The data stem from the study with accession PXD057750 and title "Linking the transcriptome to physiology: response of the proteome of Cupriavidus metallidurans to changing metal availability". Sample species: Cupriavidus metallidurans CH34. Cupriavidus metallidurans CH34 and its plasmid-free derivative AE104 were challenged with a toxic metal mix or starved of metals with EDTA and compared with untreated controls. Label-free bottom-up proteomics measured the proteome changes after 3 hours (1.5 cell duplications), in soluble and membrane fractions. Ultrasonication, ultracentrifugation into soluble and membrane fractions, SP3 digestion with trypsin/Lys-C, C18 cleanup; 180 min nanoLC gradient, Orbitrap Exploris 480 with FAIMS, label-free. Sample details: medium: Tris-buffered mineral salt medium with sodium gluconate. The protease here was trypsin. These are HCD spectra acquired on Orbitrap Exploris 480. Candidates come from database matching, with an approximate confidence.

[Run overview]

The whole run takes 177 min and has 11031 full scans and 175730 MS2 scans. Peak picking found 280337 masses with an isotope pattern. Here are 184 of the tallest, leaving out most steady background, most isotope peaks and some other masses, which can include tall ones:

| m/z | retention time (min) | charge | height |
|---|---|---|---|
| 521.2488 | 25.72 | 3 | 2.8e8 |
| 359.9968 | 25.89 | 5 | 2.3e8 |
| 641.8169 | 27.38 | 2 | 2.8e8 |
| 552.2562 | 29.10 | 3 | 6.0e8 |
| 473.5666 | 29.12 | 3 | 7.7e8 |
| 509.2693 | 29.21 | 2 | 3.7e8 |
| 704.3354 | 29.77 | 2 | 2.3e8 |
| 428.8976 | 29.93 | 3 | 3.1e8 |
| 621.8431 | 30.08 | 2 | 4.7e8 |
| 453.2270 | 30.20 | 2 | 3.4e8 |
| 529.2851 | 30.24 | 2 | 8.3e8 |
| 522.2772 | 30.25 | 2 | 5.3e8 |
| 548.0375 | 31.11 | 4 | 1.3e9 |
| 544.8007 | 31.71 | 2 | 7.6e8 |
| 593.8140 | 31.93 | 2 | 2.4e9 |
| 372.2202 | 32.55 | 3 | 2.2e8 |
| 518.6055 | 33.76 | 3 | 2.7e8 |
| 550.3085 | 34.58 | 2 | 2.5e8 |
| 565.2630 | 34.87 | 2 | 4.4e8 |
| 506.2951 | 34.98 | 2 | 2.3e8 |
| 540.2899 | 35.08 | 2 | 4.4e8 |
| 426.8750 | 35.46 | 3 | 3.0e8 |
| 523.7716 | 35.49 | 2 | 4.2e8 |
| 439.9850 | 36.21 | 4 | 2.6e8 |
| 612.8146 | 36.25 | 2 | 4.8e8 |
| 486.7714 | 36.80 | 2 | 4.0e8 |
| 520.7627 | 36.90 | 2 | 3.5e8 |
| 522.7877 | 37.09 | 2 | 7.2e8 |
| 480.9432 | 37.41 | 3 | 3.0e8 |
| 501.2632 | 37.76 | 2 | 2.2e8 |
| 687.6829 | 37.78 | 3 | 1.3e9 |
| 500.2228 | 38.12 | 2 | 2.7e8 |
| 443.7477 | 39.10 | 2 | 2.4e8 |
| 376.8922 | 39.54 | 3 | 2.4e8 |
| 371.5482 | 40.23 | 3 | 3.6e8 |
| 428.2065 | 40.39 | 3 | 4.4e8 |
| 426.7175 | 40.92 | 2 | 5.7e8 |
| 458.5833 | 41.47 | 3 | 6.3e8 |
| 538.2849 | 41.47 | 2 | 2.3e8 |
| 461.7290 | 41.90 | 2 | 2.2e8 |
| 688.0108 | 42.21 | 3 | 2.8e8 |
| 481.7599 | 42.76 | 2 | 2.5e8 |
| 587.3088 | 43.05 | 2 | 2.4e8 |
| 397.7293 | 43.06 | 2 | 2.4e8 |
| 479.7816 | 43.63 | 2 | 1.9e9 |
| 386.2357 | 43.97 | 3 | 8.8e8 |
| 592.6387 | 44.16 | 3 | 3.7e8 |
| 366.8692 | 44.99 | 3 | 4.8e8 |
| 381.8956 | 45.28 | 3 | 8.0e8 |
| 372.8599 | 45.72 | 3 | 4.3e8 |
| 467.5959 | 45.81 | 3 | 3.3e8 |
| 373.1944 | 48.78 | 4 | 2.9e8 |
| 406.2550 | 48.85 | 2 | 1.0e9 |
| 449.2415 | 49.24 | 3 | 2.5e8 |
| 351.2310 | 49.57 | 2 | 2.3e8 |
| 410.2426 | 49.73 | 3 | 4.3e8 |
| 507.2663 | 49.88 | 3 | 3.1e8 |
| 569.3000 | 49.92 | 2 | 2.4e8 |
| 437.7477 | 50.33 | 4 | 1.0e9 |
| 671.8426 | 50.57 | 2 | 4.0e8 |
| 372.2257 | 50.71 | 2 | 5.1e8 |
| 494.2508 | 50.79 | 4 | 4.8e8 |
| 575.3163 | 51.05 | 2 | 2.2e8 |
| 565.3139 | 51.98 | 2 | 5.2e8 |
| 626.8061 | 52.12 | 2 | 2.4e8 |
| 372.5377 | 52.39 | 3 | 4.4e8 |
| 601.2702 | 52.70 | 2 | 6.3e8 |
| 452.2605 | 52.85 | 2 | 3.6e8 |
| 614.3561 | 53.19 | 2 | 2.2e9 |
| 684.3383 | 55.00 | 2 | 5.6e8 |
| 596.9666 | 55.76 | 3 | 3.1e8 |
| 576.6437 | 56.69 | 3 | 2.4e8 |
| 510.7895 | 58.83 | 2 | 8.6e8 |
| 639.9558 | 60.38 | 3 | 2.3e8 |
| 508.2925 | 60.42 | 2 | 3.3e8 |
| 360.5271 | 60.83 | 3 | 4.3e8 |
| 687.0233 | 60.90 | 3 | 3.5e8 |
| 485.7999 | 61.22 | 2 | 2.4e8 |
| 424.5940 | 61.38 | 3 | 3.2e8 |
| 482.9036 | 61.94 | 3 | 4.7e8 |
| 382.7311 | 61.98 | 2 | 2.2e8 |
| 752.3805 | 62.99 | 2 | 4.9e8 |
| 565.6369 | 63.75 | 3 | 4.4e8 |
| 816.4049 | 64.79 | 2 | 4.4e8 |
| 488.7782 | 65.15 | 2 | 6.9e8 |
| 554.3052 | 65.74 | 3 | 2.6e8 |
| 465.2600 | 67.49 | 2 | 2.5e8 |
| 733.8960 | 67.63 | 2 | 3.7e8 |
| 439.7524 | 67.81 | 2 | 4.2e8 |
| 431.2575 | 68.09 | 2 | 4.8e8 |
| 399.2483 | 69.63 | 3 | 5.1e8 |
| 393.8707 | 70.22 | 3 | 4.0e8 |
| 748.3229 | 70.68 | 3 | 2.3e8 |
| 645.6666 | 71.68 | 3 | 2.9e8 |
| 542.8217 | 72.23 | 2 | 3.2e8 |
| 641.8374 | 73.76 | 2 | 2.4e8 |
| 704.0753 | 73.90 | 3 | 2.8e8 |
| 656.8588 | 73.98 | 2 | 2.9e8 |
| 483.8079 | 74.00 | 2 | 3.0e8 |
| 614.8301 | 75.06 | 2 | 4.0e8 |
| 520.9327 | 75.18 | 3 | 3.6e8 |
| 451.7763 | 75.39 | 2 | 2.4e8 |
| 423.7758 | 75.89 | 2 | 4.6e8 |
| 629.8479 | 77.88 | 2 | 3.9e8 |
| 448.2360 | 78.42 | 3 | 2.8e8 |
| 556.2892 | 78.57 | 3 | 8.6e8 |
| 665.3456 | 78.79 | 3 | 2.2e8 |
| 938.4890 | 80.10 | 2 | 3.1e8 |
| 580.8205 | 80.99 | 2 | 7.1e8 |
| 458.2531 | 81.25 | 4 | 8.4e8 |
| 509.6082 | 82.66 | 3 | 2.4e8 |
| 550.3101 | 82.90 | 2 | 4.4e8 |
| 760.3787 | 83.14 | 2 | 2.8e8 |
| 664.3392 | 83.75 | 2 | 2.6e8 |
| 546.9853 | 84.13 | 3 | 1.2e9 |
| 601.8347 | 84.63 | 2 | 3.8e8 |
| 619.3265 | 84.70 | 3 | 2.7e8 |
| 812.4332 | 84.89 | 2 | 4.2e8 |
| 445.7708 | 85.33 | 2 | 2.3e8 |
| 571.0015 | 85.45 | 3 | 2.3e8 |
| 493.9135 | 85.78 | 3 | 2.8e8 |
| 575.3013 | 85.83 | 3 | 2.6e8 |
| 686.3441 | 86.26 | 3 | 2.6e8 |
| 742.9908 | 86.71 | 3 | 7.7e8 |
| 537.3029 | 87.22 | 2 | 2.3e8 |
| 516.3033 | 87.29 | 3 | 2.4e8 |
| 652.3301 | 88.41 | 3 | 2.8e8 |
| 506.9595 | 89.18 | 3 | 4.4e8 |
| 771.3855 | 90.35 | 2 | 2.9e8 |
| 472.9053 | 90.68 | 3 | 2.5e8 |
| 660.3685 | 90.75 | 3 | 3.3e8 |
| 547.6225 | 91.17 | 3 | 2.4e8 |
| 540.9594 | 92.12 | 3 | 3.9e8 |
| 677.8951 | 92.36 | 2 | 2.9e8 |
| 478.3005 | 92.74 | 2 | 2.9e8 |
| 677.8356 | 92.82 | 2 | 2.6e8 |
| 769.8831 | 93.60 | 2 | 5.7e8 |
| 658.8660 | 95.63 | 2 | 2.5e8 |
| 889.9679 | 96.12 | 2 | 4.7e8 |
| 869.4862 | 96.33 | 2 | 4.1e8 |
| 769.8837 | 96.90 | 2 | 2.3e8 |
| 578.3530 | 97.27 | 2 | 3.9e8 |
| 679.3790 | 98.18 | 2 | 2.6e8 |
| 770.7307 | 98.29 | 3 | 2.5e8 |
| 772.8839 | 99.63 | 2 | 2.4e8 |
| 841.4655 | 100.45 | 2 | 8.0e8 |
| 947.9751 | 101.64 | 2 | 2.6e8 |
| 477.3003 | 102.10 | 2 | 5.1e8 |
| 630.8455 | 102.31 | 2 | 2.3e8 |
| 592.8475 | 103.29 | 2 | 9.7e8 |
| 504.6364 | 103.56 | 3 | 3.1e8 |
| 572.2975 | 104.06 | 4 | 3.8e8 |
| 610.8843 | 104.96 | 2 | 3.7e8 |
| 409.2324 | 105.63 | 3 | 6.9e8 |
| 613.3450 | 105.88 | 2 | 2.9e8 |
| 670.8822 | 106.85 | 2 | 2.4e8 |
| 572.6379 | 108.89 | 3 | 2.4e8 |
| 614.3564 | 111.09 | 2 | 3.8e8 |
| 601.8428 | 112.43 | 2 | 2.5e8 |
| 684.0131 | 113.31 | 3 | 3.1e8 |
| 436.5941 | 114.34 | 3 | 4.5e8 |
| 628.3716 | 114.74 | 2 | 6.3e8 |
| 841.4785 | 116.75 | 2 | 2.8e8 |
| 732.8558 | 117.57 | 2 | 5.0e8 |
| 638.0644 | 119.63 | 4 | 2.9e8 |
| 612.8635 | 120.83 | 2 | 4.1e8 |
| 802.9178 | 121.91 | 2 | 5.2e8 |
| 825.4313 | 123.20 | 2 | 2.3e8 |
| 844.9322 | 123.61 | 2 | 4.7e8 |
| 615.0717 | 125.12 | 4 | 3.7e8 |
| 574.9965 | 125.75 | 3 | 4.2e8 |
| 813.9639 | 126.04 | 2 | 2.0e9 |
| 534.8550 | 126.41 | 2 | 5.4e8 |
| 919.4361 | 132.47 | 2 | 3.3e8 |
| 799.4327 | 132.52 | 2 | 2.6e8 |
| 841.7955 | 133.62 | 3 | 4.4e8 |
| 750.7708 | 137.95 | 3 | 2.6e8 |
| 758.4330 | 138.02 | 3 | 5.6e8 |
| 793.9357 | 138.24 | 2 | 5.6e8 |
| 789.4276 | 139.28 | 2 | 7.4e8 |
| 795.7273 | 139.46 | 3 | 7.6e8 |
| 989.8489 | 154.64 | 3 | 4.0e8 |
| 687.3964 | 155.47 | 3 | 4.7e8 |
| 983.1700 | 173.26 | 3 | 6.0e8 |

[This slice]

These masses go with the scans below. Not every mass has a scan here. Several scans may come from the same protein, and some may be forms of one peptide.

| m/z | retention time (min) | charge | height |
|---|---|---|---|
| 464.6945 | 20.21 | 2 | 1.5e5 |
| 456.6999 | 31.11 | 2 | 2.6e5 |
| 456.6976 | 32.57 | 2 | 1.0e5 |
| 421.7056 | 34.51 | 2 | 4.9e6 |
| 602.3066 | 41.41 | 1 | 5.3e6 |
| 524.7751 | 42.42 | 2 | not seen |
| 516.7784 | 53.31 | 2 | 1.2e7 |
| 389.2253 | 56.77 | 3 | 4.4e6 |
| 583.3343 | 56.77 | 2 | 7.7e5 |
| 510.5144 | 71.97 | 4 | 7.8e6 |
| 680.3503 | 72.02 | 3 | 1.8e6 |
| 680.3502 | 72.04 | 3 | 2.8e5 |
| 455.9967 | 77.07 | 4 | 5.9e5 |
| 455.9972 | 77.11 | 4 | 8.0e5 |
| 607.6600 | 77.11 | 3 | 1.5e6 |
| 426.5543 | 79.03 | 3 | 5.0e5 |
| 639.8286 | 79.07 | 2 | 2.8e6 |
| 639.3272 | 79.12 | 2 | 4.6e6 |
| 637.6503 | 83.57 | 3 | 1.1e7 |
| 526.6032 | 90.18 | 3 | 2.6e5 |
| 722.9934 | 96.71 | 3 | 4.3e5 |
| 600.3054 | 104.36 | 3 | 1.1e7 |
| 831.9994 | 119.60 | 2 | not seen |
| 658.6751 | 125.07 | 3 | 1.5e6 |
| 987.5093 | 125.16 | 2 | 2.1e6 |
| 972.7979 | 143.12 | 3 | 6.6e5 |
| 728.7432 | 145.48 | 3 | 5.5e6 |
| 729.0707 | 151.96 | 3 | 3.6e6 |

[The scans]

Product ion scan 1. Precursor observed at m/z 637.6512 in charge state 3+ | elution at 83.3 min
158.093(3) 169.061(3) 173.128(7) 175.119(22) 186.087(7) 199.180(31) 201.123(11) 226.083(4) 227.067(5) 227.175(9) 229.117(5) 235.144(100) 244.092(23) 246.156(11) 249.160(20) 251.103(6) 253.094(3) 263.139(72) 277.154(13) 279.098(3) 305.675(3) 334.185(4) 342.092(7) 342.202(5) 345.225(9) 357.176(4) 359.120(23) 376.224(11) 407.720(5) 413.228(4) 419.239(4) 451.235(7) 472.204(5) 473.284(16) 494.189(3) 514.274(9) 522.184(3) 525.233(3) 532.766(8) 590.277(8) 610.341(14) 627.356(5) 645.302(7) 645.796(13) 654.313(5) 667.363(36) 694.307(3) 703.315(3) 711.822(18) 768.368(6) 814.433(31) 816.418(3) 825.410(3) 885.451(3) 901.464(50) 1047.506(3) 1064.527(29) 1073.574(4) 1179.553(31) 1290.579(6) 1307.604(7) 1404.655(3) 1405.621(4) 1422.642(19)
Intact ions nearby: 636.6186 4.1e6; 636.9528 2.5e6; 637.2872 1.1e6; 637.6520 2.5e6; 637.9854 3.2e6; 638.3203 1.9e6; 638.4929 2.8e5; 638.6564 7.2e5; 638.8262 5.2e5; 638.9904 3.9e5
Peaks accounted for: a2 = 235.144, b2 = 263.139, y8 = 901.464, y6 = 667.363, internal LI-28 = 199.180, y10 = 1179.553, y7 = 814.433, y9 = 1064.527, internal DQD = 359.120, internal DQ = 244.092, y1 = 175.119, internal YL-28 = 249.160, y12 = 1422.642, y12(2+) = 711.822, y4 = 473.284, y5 = 610.341, y11-17(2+) = 645.796, internal YL = 277.154, y2 = 246.156, internal ID-28 = 201.123, b3 = 376.224, y3 = 345.225, internal LI = 227.175, y9(2+) = 532.766, y10(2+) = 590.277, y11 = 1307.604, y8(2+) = 451.235, y11-18(2+) = 645.302, y13(2+) = 768.368, y11-17 = 1290.579, internal YS = 251.103, y11(2+) = 654.313, y7(2+) = 407.720, internal LID = 342.202, internal ID = 229.117, internal IDQD = 472.204, internal IDQ = 357.176, y12-17 = 1405.621, y6(2+) = 334.185, y12-17(2+) = 703.315, y1-17 = 158.093, y5(2+) = 305.675, internal DQDY = 522.184, y9-17 = 1047.506, internal QDYS = 494.189, internal DY = 279.098
Possible sequences:
* VYLIDQDYSFGHQVAR	99%

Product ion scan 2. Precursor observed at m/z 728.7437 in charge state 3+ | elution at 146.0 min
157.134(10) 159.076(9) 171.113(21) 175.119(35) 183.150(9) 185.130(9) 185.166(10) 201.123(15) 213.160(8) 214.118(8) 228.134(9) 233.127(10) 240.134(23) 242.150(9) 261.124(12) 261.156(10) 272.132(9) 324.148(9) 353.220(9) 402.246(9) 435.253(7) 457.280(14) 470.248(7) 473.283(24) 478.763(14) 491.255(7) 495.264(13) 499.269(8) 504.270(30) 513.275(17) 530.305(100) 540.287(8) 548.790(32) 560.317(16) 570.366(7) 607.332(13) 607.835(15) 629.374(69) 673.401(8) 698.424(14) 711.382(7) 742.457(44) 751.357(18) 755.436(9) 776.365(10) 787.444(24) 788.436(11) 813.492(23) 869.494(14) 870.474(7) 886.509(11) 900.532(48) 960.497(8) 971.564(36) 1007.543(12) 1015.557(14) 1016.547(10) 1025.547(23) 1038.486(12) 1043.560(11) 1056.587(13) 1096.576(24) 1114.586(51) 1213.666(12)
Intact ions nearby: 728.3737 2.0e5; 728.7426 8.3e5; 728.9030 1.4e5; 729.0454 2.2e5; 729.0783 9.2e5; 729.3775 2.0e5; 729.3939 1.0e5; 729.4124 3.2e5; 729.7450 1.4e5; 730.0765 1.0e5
Peaks accounted for: y5 = 530.305, y6 = 629.374, b11 = 1114.586, y9 = 900.532, y7 = 742.457, y10 = 971.564, y1 = 175.119, y4 = 473.283, b11-18 = 1096.576, b10-18 = 1025.547, y8 = 813.492, internal AV = 171.113, y5-17 = 513.275, b6 = 698.424, a10 = 1015.557, b4 = 457.280, b8 = 869.494, b12 = 1213.666, b10 = 1043.560, internal VL-28 = 185.166, internal AL-28 = 157.134, internal IN = 228.134, y3 = 402.246, internal AL = 185.130, internal LQ = 242.150, internal SA = 159.076, a2 = 183.150, internal VL = 213.160, b5 = 570.366
Possible sequences:
* IPFVLQGNSSAVASALVGAINR	98%

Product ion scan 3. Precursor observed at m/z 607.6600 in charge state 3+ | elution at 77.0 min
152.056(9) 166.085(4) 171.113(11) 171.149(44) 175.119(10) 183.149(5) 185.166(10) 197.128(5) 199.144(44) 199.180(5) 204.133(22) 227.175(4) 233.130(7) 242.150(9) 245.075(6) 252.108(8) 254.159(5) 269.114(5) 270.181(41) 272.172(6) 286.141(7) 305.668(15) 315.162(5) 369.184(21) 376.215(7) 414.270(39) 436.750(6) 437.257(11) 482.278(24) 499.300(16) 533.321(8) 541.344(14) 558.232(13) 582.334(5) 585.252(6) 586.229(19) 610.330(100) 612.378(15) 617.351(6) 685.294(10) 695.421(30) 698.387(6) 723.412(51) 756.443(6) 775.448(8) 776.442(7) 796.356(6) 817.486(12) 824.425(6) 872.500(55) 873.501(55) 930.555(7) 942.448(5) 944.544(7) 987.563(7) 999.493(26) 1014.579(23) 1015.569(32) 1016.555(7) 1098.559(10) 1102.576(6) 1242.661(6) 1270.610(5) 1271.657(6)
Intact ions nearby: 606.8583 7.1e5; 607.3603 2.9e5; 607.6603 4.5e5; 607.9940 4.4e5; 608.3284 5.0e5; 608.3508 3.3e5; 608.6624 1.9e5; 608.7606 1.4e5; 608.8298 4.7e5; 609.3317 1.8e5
Peaks accounted for: b5 = 610.330, b6 = 723.412, internal IVG = 270.181, y4 = 414.270, a6 = 695.421, y9 = 999.493, b4 = 482.278, y2 = 204.133, b3 = 369.184, b5(2+) = 305.668, y10 = 1098.559, b4-17(2+) = 233.130, y15-17(2+) = 824.425, y6 = 698.387, a5 = 582.334, b2 = 254.159
Possible sequences:
* RPDIQIVGDEFHPIGK	99%

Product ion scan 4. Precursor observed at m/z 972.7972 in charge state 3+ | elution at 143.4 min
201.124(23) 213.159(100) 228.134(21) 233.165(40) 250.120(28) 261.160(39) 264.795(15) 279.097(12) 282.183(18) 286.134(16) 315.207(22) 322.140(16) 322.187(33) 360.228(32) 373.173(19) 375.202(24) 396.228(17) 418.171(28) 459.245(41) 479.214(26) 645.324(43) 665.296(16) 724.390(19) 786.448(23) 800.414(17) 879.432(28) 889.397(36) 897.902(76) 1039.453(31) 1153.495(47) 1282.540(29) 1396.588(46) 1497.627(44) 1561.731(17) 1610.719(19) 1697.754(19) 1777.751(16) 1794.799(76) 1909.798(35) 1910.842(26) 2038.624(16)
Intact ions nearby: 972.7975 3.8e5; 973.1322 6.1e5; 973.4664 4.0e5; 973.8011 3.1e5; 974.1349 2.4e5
Peaks accounted for: b2 = 213.159, y14(2+) = 897.902, y14 = 1794.799, y8 = 1153.495, y10 = 1396.588, y11 = 1497.627, y4 = 645.324, y3 = 459.245, internal LF-28 = 233.165, internal LF = 261.160, y14-17(2+) = 889.397, y2 = 322.187, b3 = 360.228, y7 = 1039.453, y9 = 1282.540, y6 = 879.432, internal FLN = 375.202, internal SL = 201.124, internal LN = 228.134, y13 = 1697.754, internal SAVD = 373.173, y12 = 1610.719, internal YSA = 322.140
Possible sequences:
* VLFLNYSAVDPSLTNENC[Carbamidomethyl]SFWHFR	99%

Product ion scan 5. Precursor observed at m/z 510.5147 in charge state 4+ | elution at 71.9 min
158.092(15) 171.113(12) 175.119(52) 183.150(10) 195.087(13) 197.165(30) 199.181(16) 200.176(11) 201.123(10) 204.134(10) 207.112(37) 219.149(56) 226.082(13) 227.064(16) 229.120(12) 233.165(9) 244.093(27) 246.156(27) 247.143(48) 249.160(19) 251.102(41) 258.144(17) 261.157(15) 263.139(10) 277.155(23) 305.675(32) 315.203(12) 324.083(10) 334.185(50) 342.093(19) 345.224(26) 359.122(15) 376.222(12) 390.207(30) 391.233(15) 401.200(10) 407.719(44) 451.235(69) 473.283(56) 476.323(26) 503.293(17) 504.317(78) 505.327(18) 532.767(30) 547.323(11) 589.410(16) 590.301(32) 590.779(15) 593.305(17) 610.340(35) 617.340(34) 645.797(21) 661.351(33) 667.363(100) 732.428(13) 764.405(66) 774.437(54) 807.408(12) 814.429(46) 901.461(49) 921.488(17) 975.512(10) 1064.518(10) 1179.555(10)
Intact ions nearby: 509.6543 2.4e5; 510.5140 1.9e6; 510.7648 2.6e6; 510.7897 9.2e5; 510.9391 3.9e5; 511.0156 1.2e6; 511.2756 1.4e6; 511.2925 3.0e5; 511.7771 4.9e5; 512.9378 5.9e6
Against scan 1, this peptide measures about 128.10 Da heavier. The peaks in common include scan 1's y6(2+), y7, y7(2+), y8, y8(2+), y9, y9(2+) and y10. Shifted by that mass: that scan's b2 to 391.233 (b3 here), b3 to 504.317 (b4 here).
Peaks accounted for: y6 = 667.363, b4 = 504.317, y8(2+) = 451.235, y4 = 473.283, y1 = 175.119, y6(2+) = 334.185, y8 = 901.461, y7 = 814.429, y7(2+) = 407.719, internal YS = 251.102, y5 = 610.340, y5(2+) = 305.675, y9(2+) = 532.767, internal DQ = 244.093, y2 = 246.156, y3 = 345.224, a4 = 476.323, internal YL = 277.155, y11-17(2+) = 645.797, internal YL-28 = 249.160, b3 = 391.233, internal DQD = 359.122, y1-17 = 158.092, b6 = 732.428, internal GH = 195.087, internal ID = 229.120, internal VYL = 376.222, internal VA = 171.113, a2 = 200.176, b8 = 975.512, y10 = 1179.555, internal VY = 263.139, y9 = 1064.518, internal ID-28 = 201.123
Possible sequences:
* KVYLIDQDYSFGHQVAR	99%
Likely also present: SGIFNLGTGR [z=2] - b3 = 258.144, y4 = 390.207, y5 = 503.293, y6 = 617.340, y7 = 764.405

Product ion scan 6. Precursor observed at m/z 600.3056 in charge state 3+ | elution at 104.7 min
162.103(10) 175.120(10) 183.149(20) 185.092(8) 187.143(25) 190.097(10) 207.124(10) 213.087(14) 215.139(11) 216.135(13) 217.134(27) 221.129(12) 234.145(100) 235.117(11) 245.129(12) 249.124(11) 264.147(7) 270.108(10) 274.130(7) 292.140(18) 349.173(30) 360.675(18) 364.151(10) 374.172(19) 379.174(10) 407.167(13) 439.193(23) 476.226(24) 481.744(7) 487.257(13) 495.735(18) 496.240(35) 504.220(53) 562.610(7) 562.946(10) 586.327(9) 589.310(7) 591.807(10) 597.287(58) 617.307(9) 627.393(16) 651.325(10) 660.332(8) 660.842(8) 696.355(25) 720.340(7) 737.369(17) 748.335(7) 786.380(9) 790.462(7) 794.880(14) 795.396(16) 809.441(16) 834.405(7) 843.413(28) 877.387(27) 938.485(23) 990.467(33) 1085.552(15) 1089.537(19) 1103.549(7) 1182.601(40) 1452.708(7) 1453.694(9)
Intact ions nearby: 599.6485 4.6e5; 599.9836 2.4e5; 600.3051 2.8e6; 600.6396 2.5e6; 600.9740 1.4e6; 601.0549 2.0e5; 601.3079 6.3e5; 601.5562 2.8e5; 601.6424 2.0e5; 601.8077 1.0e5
Peaks accounted for: y2 = 234.145, y5 = 597.287, internal PDGPH = 504.220, y10 = 1182.601, y4 = 496.240, b9 = 990.467, y3 = 349.173, y15(2+) = 843.413, internal PF-28 = 217.134, y6 = 696.355, y8 = 938.485, a2 = 183.149, internal PFE = 374.172, internal GPH = 292.140, b9(2+) = 495.735, y13(2+) = 737.369, y7 = 809.441, y9 = 1085.552, internal PD = 213.087, y14(2+) = 794.880, internal DGPH = 407.167, y2-18 = 216.135, internal PFEL = 487.257, internal TF-28 = 221.129, internal PF = 245.129, internal TF = 249.124, internal PH = 235.117, y10(2+) = 591.807, internal PDG = 270.108, internal TFD = 364.151, y15(3+) 13C = 562.946, internal PH-28 = 207.124, y11-18(2+) = 651.325, y14-17(2+) = 786.380, internal PFELV = 586.327, b6 = 617.307, internal PD-28 = 185.092, y11(2+) = 660.332, b10 = 1103.549, a6 = 589.310, y15(3+) = 562.610, y15-18(2+) = 834.405
Possible sequences:
* LPDGPHPFELVTFDSK	99%

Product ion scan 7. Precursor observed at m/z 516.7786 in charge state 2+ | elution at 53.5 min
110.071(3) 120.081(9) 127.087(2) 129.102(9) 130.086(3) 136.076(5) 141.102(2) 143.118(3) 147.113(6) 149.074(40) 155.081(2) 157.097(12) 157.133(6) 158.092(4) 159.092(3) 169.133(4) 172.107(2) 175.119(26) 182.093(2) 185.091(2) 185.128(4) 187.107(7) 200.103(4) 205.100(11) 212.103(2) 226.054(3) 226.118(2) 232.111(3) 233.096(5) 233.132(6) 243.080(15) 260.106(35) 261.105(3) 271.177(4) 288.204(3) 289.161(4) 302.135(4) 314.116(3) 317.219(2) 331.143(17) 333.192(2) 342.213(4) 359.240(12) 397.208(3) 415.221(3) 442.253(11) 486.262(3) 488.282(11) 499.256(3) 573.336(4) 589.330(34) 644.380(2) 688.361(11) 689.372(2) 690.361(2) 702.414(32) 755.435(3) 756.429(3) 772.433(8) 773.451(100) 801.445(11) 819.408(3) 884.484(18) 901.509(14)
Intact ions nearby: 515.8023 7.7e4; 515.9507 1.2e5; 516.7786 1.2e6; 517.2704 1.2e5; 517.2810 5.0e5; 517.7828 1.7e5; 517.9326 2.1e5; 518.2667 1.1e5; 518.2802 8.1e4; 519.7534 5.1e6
Peaks accounted for: y7 = 773.451, b2 = 260.106, y5 = 589.330, y6 = 702.414, y1 = 175.119, y8-17 = 884.484, b3 = 331.143, b2-17 = 243.080, y8 = 901.509, y3 = 359.240, y4 = 488.282, y8-18(2+) = 442.253, internal AL-28 = 157.133, internal TEA = 302.135, y3-17 = 342.213, internal AL = 185.128, internal QA = 200.103, y2-17 = 271.177, y1-17 = 158.092, a2 = 232.111, b3-17 = 314.116, y2 = 288.204, internal ALTE = 415.221, y7-18 = 755.435, y7-17 = 756.429, internal QA-28 = 172.107
Possible sequences:
* MQALTEAIR	99%

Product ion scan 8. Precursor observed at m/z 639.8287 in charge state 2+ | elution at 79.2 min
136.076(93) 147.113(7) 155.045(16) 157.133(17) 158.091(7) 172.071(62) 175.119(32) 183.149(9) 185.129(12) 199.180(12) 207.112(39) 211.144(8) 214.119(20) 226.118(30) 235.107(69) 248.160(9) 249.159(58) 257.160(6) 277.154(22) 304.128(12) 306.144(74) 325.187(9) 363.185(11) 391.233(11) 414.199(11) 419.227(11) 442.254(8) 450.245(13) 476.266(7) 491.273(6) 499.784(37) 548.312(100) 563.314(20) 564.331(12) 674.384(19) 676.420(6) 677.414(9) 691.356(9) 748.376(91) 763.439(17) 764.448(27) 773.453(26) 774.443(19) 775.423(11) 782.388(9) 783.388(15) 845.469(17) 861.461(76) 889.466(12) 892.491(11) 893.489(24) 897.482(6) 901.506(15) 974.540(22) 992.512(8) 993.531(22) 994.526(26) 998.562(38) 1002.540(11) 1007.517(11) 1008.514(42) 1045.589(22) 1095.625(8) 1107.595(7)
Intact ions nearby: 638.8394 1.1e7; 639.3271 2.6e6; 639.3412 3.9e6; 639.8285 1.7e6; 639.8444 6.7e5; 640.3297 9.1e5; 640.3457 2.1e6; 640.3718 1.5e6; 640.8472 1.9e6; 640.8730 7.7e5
Peaks accounted for: b2 = 172.071, y8 13C = 1008.514, y1 = 175.119, y6 13C = 764.448, y7 13C = 893.489, y6 = 763.439, b2-17 = 155.045, y3 = 450.245, y8 = 1007.517, y7 = 892.491, y1-17 = 158.091, y5 = 676.420
Possible sequences:
* GNVDESLIQFR picked at isotope +1	90%

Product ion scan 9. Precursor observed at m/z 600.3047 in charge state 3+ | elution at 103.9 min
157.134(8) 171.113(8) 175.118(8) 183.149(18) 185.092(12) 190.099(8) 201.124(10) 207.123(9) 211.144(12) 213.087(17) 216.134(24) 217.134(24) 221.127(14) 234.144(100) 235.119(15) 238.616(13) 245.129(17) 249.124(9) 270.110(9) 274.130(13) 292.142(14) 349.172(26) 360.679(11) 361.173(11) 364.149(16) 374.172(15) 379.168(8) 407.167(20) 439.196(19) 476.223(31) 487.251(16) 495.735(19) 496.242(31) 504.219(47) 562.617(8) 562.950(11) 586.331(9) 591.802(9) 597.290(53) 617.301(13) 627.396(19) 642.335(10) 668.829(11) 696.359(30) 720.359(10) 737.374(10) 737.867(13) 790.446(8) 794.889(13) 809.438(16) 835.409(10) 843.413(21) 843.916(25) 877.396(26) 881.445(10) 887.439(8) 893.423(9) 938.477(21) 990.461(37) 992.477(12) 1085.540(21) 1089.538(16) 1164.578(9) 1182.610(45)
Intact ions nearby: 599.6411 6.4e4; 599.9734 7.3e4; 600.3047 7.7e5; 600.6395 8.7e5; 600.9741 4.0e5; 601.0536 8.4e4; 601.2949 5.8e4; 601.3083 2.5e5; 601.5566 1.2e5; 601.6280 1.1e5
Same precursor as scan 6. Shared peaks include that scan's y7, y8, y9, y10, y10(2+), y13(2+), y14(2+) and y15(2+).
Peaks accounted for: y2 = 234.144, y5 = 597.290, internal PDGPH = 504.219, y10 = 1182.610, b9 = 990.461, y4 = 496.242, y6 = 696.359, y3 = 349.172, y15(2+) 13C = 843.916, internal PF-28 = 217.134, y2-18 = 216.134, y8 = 938.477, y9 = 1085.540, y15(2+) = 843.413, internal DGPH = 407.167, b9(2+) = 495.735, a2 = 183.149, internal PD = 213.087, internal PF = 245.129, internal TFD = 364.149, y7 = 809.438, internal PFEL = 487.251, internal PFE = 374.172, internal PH = 235.119, internal TF-28 = 221.127, internal GPH = 292.142, b6 = 617.301, y14(2+) = 794.889, b2 = 211.144, internal PD-28 = 185.092, internal VT = 201.124, y13(2+) = 737.374, internal PDG = 270.110, y10(2+) = 591.802, y10-18 = 1164.578, internal TF = 249.124, internal PH-28 = 207.123
Possible sequences:
* LPDGPHPFELVTFDSK	99%

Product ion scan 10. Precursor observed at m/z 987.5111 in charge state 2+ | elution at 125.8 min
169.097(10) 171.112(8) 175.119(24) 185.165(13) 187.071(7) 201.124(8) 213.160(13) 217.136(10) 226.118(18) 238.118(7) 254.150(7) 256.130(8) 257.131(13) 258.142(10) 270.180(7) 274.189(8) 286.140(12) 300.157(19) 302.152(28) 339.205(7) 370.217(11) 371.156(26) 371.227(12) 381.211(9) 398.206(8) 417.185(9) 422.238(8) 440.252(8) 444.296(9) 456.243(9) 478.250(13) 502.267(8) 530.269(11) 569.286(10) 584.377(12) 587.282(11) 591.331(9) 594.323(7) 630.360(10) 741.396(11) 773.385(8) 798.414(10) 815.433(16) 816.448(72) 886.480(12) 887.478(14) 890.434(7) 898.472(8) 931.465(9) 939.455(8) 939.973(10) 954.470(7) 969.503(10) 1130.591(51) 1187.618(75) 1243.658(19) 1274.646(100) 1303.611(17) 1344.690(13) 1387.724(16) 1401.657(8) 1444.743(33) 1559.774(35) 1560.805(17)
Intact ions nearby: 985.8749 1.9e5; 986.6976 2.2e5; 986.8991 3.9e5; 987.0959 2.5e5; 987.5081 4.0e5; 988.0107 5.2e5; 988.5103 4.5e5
Peaks accounted for: y13 = 1274.646, y12 = 1187.618, y11 = 1130.591, y16 = 1559.774, y15 = 1444.743, b3 = 302.152, y1 = 175.119, internal EAV = 300.157, y14 = 1387.724, y8 = 815.433, y9 = 886.480, internal IDG = 286.140, b6 = 587.282, b5 = 530.269, internal GLS = 258.142, b6-18 = 569.286, y8-17 = 798.414, y6 = 630.360, y4 = 444.296, b15 = 1401.657, a5 = 502.267, y2 = 274.189, b2 = 171.112, internal LS = 201.124, internal AVV = 270.180, y12(2+) = 594.323, internal GE = 187.071
Possible sequences:
* LGMIDGLSGPFANAGEAVVR	99%

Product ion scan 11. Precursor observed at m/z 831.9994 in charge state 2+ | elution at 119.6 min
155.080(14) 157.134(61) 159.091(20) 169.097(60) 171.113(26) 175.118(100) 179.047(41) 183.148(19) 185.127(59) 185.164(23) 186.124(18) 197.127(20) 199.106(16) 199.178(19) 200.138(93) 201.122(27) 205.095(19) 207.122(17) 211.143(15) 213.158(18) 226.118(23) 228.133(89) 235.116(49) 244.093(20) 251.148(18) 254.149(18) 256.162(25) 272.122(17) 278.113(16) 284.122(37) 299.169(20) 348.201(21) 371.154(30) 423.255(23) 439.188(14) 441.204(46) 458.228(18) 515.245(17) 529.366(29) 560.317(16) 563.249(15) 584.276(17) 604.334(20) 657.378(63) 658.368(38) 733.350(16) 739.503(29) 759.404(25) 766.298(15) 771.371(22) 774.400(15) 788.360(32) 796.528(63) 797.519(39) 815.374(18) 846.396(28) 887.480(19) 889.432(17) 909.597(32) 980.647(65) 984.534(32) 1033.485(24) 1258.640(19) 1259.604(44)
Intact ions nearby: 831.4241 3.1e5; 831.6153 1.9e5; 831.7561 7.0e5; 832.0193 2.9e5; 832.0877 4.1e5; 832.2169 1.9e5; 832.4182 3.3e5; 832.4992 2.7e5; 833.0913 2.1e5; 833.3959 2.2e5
Peaks accounted for: nothing assigned
Possible sequences: unidentified

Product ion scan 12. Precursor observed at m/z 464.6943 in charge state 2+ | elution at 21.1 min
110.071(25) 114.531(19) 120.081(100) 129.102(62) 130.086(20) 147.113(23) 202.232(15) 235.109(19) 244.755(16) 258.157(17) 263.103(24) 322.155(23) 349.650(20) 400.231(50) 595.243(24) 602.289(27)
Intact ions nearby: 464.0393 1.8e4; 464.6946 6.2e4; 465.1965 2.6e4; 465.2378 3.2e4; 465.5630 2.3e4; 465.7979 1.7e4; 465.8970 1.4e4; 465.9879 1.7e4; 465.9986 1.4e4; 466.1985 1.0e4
Peaks accounted for: F immonium = 120.081, y6-64 = 602.289, b2 = 263.103, y5 = 595.243, y2 = 322.155, a2 = 235.109, y2-64 = 258.157
Possible sequences:
* FDASADM[Oxidation]R	90%

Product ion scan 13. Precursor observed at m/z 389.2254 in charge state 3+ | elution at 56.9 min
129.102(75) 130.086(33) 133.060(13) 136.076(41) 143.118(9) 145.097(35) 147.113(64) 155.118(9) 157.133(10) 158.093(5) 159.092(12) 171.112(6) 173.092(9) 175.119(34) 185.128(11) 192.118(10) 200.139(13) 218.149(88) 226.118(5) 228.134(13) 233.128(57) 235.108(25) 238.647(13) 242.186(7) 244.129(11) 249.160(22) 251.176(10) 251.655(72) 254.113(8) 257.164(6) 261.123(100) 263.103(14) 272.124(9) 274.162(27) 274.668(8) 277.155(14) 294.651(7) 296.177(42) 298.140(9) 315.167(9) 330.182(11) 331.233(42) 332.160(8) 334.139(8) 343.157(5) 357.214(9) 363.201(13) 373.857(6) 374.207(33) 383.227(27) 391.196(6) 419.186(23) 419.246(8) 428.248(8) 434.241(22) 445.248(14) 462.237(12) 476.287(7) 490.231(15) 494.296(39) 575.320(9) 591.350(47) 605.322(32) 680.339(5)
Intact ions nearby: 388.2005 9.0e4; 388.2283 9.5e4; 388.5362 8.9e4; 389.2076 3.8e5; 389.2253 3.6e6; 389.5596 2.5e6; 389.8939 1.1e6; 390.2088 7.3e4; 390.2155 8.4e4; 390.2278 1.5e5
Peaks accounted for: y2 = 218.149, y1-18 = 129.102, y1 = 147.113, y5 = 591.350, y3 = 331.233, y5(2+) = 296.177, Y immonium = 136.076, y4 = 494.296, y1-17 = 130.086, internal PYI = 374.207, y2-18 = 200.139, internal KDFA = 462.237, b4-17(2+) = 244.129, b3 = 357.214, b5 = 575.320, internal DFA = 334.139, internal APY = 332.160, y4-18 = 476.287, b2 = 242.186, internal KDF = 391.196
Possible sequences:
* IKDFAPYIAK	99%

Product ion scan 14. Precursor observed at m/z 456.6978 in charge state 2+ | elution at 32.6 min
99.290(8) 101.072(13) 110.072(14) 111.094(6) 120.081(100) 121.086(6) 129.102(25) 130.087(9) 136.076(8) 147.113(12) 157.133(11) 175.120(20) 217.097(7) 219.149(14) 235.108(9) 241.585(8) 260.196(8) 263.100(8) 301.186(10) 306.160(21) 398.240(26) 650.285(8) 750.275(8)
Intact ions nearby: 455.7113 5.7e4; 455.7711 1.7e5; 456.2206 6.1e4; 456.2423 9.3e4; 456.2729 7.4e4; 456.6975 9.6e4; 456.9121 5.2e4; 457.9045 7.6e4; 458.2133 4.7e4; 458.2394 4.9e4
Peaks accounted for: F immonium = 120.081, y2 = 306.160, y1 = 175.120, a2 = 235.108, b2 = 263.100, y6 = 650.285, F immonium 13C = 121.086
Possible sequences:
* FDASADMR	90%

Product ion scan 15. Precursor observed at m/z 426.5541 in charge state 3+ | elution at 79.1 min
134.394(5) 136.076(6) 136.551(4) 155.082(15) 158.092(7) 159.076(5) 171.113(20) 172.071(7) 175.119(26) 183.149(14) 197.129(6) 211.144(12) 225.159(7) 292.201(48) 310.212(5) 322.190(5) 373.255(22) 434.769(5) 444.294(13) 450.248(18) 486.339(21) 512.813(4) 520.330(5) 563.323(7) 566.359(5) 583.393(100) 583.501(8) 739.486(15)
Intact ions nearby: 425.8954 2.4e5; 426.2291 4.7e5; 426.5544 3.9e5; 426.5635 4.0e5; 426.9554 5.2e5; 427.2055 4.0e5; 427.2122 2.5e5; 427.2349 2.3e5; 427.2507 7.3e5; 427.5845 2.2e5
Peaks accounted for: y1 = 175.119, y3 = 450.248, b2 = 172.071, y1-17 = 158.092, y4 = 563.323, y2 = 322.190
Possible sequences:
* GNVDESLIQFR	90%

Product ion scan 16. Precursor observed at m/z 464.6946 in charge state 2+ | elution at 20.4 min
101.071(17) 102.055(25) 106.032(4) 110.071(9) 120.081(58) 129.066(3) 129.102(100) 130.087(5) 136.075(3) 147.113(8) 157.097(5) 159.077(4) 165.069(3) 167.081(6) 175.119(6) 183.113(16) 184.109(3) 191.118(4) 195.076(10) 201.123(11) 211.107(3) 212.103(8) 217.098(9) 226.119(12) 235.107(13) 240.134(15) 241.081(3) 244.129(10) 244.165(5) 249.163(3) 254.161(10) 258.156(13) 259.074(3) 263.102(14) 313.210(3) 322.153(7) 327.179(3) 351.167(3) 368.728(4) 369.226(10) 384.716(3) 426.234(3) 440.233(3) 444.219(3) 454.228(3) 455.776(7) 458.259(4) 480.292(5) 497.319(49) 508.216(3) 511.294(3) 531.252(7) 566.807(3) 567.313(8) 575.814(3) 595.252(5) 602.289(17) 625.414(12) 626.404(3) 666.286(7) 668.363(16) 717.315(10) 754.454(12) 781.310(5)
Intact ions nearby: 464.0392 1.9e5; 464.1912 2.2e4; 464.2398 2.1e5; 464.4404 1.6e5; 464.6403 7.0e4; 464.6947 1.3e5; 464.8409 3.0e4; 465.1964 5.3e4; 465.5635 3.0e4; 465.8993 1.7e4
The same precursor as scan 12. Shared peaks include scan 12's b2, y2 and y5.
Peaks accounted for: F immonium = 120.081, y6-64 = 602.289, b2 = 263.102, a2 = 235.107, y2-64 = 258.156, y7-64 = 717.315, y5-64 = 531.252, y2 = 322.153, y6 = 666.286, y1 = 175.119, y5 = 595.252, y7 = 781.310, y4 = 508.216, y4-64 = 444.219
Possible sequences:
* FDASADM[Oxidation]R	99%

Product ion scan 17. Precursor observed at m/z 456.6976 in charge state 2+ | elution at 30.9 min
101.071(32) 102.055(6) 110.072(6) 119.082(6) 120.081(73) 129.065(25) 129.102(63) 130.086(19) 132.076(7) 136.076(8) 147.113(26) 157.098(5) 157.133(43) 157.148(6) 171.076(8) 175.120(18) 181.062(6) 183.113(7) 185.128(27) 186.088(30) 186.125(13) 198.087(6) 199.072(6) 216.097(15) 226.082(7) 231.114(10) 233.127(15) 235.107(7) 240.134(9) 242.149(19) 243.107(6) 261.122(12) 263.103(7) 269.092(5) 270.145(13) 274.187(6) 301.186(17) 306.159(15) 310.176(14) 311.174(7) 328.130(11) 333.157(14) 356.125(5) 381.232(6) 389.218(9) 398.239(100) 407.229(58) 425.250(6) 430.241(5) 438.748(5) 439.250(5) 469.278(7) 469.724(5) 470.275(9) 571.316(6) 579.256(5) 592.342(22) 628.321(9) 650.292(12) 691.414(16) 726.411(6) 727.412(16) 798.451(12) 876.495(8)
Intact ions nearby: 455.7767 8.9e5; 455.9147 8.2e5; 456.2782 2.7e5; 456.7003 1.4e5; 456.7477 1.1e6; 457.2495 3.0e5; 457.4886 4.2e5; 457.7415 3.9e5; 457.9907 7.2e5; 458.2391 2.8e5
The same precursor as scan 14, but 2 min earlier. Recurring here: scan 14's b2, y1, y2 and y6.
Peaks accounted for: F immonium = 120.081, y1 = 175.120, y2 = 306.159, y6 = 650.292, b2 = 263.103, a2 = 235.107, y5 = 579.256
Possible sequences:
* FDASADMR	90%
Likely also present: TNQFGQVGKPYK [z=3] - y1 = 147.113, b2 = 216.097, y2 = 310.176, y3 = 407.229, y5 = 592.342, y6 = 691.414, y8 = 876.495

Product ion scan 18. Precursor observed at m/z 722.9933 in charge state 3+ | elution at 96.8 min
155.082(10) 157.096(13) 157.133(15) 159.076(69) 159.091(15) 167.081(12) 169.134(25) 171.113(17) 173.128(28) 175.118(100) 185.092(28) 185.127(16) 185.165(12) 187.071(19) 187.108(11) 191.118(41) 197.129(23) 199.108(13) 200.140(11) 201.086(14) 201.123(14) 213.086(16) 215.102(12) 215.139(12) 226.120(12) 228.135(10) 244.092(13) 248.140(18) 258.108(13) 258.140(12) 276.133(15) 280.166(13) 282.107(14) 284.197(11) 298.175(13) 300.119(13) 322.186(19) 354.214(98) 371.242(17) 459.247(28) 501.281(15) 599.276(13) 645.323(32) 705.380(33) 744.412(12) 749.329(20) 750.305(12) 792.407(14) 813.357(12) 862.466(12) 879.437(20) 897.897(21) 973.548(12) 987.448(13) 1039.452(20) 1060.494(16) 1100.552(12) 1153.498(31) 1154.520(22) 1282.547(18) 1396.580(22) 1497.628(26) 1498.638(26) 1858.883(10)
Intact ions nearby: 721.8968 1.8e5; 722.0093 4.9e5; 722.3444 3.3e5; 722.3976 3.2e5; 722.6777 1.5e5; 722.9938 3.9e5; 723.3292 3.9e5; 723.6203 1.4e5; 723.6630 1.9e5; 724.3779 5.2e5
Compared with scan 4, the neutral mass is about 749.41 Da lighter. Recurring here: that scan's y3, y4, y7, y8, y9, y10, y11 and y14(2+).
Peaks accounted for: y1 = 175.118, b2 = 159.076, y4 = 645.323, y8 = 1153.498, y3 = 459.247, y11 13C = 1498.638, y11 = 1497.628, y10 = 1396.580, y14(2+) = 897.897, y7 = 1039.452, y2 = 322.186, y9 = 1282.547, W immonium = 159.091, internal DPS-18 = 282.107, internal PSL-18 = 280.166, internal DPS = 300.119, internal PSL = 298.175
Possible sequences:
* SAVDPSLTNENC[Carbamidomethyl]SFWHFR	99%

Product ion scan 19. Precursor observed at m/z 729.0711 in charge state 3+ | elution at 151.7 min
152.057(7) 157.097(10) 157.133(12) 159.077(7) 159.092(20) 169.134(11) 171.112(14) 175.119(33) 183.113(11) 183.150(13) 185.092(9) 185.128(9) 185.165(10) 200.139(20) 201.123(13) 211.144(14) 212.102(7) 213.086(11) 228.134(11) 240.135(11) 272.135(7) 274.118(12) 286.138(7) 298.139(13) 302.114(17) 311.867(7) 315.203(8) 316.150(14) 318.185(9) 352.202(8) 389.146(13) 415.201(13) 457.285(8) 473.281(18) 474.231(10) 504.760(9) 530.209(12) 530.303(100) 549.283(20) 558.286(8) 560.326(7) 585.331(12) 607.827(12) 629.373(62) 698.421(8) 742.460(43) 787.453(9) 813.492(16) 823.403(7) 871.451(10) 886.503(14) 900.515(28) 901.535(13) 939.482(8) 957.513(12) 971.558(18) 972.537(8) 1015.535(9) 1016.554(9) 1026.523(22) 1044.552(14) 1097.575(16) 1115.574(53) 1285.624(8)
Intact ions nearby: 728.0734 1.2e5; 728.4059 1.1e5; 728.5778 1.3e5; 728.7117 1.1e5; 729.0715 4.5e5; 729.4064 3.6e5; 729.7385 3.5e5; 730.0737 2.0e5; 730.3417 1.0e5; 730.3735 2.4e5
Relative to scan 2, this peptide measures about 0.98 Da heavier. Shared peaks include that scan's y1, y4, y5, y6, y7, y8, y9 and y10. Shifted by that mass: scan 2's b10 to 1044.552, b11 to 1115.574.
Peaks accounted for: y5 = 530.303, y6 = 629.373, b11 = 1115.574, y7 = 742.460, y1 = 175.119, y9 = 900.515, b10-18 = 1026.523, internal IN-28 = 200.139, y10 = 971.558, y4 = 473.281, b11-18 = 1097.575, y8 = 813.492, b10 = 1044.552, internal AV = 171.112, b2 = 211.144, a2 = 183.150, internal AL-28 = 157.133, b9 = 957.513, internal IN = 228.134, internal VG = 157.097, internal AL = 185.128, b4 = 457.285, b6 = 698.421, b9-18 = 939.482, y2-17 = 272.135, internal SA = 159.077
Possible sequences:
* IPFVLQGN[Deamidated]SSAVASALVGAINR	90%

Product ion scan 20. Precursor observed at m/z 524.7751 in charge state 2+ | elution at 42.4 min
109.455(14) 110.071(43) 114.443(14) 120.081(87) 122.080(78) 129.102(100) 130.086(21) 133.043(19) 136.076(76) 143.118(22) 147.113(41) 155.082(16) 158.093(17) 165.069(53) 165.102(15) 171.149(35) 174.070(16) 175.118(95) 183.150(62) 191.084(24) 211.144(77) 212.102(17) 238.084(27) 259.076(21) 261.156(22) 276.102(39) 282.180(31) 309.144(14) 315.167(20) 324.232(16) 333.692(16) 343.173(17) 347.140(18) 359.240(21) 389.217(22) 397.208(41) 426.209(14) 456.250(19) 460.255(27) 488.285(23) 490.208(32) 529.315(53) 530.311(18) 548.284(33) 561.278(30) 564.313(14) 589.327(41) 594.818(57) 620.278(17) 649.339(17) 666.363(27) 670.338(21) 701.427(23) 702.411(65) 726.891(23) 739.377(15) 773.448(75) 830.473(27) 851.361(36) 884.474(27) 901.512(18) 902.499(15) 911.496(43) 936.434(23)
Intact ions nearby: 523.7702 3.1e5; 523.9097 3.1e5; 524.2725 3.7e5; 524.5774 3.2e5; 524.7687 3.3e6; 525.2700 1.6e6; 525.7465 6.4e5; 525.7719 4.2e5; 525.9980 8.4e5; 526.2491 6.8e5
Relative to scan 7, the neutral mass is about 15.99 Da heavier. Recurring here: that scan's y1, y3, y4, y5, y6, y7 and y8. Shifted by that mass: that scan's b2 to 276.102, b3 to 347.140.
Peaks accounted for: y1 = 175.118, y7 = 773.448, y6 = 702.411, y5 = 589.327, b2 = 276.102, b5 = 561.278, y8-17 = 884.474, y4 = 488.285, b2-17 = 259.076, y3 = 359.240, y8 = 901.512, b3 = 347.140, b2-64 = 212.102, y1-17 = 158.093
Possible sequences:
* M[Oxidation]QALTEAIR	99%
Likely also present: RGEM[Oxidation]VVDFC[Carbamidomethyl]AGAGGK [z=3] - y1 = 147.113, y3 = 261.156, b3 = 343.173, y5 = 389.217, b4 = 490.208, y7 = 620.278

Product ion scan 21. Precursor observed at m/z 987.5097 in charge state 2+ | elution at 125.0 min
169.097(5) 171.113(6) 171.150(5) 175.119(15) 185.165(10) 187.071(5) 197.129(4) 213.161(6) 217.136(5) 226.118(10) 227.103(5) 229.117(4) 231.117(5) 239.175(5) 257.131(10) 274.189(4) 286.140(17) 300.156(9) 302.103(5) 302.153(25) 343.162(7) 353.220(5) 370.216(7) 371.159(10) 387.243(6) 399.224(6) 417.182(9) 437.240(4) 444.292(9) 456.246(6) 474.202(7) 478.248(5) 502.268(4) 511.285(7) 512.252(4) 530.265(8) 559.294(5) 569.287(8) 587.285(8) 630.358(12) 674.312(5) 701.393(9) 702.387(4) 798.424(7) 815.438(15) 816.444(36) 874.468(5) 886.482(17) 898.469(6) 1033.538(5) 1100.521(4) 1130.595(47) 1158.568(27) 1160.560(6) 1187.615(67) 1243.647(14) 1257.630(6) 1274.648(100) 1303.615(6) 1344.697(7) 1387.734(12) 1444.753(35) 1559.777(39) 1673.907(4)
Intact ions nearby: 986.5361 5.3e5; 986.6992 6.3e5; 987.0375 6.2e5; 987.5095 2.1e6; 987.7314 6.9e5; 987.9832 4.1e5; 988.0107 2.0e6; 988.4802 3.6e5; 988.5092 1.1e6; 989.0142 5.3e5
The same precursor as scan 10. Recurring here: that scan's y8, y9, y11, y12, y13, y14, y15 and y16.
Peaks accounted for: y13 = 1274.648, y12 = 1187.615, y11 = 1130.595, y16 = 1559.777, y15 = 1444.753, b3 = 302.153, internal IDG = 286.140, y9 = 886.482, y1 = 175.119, y8 = 815.438, y6 = 630.358, y14 = 1387.734, internal GMID = 417.182, internal EAV = 300.156, y4 = 444.292, y7 = 701.393, b6 = 587.285, b5 = 530.265, internal IDGL = 399.224, b2 = 171.113, y13-17 = 1257.630, a6 = 559.294, y10 = 1033.538, internal GE = 187.071, a5 = 502.268, internal ID = 229.117, y2 = 274.189, b5-18 = 512.252
Possible sequences:
* LGMIDGLSGPFANAGEAVVR	99%

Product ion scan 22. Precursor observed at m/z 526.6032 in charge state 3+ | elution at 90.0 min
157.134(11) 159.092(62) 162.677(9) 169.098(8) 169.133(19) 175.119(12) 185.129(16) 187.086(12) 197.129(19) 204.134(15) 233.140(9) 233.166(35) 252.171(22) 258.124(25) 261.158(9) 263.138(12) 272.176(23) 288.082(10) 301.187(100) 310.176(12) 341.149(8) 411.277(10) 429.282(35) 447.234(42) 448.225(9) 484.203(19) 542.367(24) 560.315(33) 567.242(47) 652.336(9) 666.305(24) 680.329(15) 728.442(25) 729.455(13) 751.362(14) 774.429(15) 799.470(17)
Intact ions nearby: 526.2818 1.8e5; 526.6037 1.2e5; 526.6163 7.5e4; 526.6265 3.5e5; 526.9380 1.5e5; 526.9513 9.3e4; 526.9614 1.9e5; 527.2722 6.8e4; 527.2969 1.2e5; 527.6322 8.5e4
Peaks accounted for: nothing assigned
Possible sequences: unknown

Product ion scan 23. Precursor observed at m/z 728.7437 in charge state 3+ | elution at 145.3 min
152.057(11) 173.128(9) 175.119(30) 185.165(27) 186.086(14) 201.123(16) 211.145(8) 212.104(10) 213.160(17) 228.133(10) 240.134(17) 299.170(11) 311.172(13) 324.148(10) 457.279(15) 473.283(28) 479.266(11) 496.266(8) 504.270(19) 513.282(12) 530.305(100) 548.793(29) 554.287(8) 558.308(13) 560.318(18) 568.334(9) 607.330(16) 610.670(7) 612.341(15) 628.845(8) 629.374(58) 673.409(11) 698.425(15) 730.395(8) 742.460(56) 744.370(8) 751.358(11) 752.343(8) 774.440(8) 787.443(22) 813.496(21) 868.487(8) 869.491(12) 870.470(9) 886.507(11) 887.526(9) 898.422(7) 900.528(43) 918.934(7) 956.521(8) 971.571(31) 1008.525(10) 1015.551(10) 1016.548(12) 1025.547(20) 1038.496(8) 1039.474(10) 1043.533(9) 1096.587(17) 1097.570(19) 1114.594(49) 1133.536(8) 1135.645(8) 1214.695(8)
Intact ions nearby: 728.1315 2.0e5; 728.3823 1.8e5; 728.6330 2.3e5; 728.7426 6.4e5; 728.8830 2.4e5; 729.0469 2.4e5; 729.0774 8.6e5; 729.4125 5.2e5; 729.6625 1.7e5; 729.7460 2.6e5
The same precursor as scan 2. Shared peaks include that scan's y1, y4, y5, y6, y7, y8, y9 and y10.
Peaks accounted for: y5 = 530.305, y6 = 629.374, y7 = 742.460, b11 = 1114.594, y9 = 900.528, y10 = 971.571, y1 = 175.119, y4 = 473.283, internal VL-28 = 185.165, y8 = 813.496, b10-18 = 1025.547, b11-17 = 1097.570, b11-18 = 1096.587, internal VL = 213.160, y6-17 = 612.341, b6 = 698.425, b4 = 457.279, internal QG = 186.086, y5-17 = 513.282, b8 = 869.491, internal LQG = 299.170, internal IN = 228.133, b9 = 956.521, b2 = 211.145
Possible sequences:
* IPFVLQGNSSAVASALVGAINR	99%

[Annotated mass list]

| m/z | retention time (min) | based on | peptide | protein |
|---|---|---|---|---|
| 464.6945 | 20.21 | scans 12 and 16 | FDASADM[Oxidation]R | ABC-type transporter, periplasmic component: HAAT family (Q1LPX0) |
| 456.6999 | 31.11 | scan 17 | FDASADMR | ABC-type transporter, periplasmic component: HAAT family (Q1LPX0) |
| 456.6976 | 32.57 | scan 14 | FDASADMR | ABC-type transporter, periplasmic component: HAAT family (Q1LPX0) |
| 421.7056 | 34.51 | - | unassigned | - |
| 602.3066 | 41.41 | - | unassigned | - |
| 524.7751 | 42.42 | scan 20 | M[Oxidation]QALTEAIR | ABC-type transporter, periplasmic component: HAAT family (Q1LPX0) |
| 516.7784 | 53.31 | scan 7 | MQALTEAIR | ABC-type transporter, periplasmic component: HAAT family (Q1LPX0) |
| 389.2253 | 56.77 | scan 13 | IKDFAPYIAK | ABC-type transporter, periplasmic component: HAAT family (Q1LPX0) |
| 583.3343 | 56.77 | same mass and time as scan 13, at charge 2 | IKDFAPYIAK | ABC-type transporter, periplasmic component: HAAT family (Q1LPX0) |
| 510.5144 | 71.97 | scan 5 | KVYLIDQDYSFGHQVAR | ABC-type transporter, periplasmic component: HAAT family (Q1LPX0) |
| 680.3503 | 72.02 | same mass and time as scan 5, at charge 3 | KVYLIDQDYSFGHQVAR | ABC-type transporter, periplasmic component: HAAT family (Q1LPX0) |
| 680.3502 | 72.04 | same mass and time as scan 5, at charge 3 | KVYLIDQDYSFGHQVAR | ABC-type transporter, periplasmic component: HAAT family (Q1LPX0) |
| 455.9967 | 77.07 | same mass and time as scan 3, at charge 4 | RPDIQIVGDEFHPIGK | ABC-type transporter, periplasmic component: HAAT family (Q1LPX0) |
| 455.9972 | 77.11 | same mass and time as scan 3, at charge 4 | RPDIQIVGDEFHPIGK | ABC-type transporter, periplasmic component: HAAT family (Q1LPX0) |
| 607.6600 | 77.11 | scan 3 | RPDIQIVGDEFHPIGK | ABC-type transporter, periplasmic component: HAAT family (Q1LPX0) |
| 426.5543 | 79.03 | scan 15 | GNVDESLIQFR | ABC-type transporter, periplasmic component: HAAT family (Q1LPX0) |
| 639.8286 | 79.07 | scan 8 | GNVDESLIQFR picked at isotope +1 | ABC-type transporter, periplasmic component: HAAT family (Q1LPX0) |
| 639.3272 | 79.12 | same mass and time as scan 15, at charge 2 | GNVDESLIQFR | ABC-type transporter, periplasmic component: HAAT family (Q1LPX0) |
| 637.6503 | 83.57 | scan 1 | VYLIDQDYSFGHQVAR | ABC-type transporter, periplasmic component: HAAT family (Q1LPX0) |
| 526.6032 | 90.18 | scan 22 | unassigned | - |
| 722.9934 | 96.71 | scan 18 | SAVDPSLTNENC[Carbamidomethyl]SFWHFR | ABC-type transporter, periplasmic component: HAAT family (Q1LPX0) |
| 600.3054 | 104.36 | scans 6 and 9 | LPDGPHPFELVTFDSK | ABC-type transporter, periplasmic component: HAAT family (Q1LPX0) |
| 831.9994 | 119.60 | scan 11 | unassigned | - |
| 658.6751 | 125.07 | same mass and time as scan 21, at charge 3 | LGMIDGLSGPFANAGEAVVR | ABC-type transporter, periplasmic component: HAAT family (Q1LPX0) |
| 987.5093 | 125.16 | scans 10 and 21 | LGMIDGLSGPFANAGEAVVR | ABC-type transporter, periplasmic component: HAAT family (Q1LPX0) |
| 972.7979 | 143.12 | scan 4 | VLFLNYSAVDPSLTNENC[Carbamidomethyl]SFWHFR | ABC-type transporter, periplasmic component: HAAT family (Q1LPX0) |
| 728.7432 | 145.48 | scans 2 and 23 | IPFVLQGNSSAVASALVGAINR | ABC-type transporter, periplasmic component: HAAT family (Q1LPX0) |
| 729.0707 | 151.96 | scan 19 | IPFVLQGN[Deamidated]SSAVASALVGAINR | ABC-type transporter, periplasmic component: HAAT family (Q1LPX0) |

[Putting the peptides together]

- Scans 1, 2, 3, 4, 5, 6, 7, 8, 9, 10, 12, 13, 14, 15, 16, 17, 18, 19, 20, 21 and 23: 12 peptides of ABC-type transporter, periplasmic component: HAAT family (Rmet_0920, Q1LPX0). These scans cover residues 26-45, 62-88, 95-116, 126-166, 173-189 and 199-224 of its 417 residues.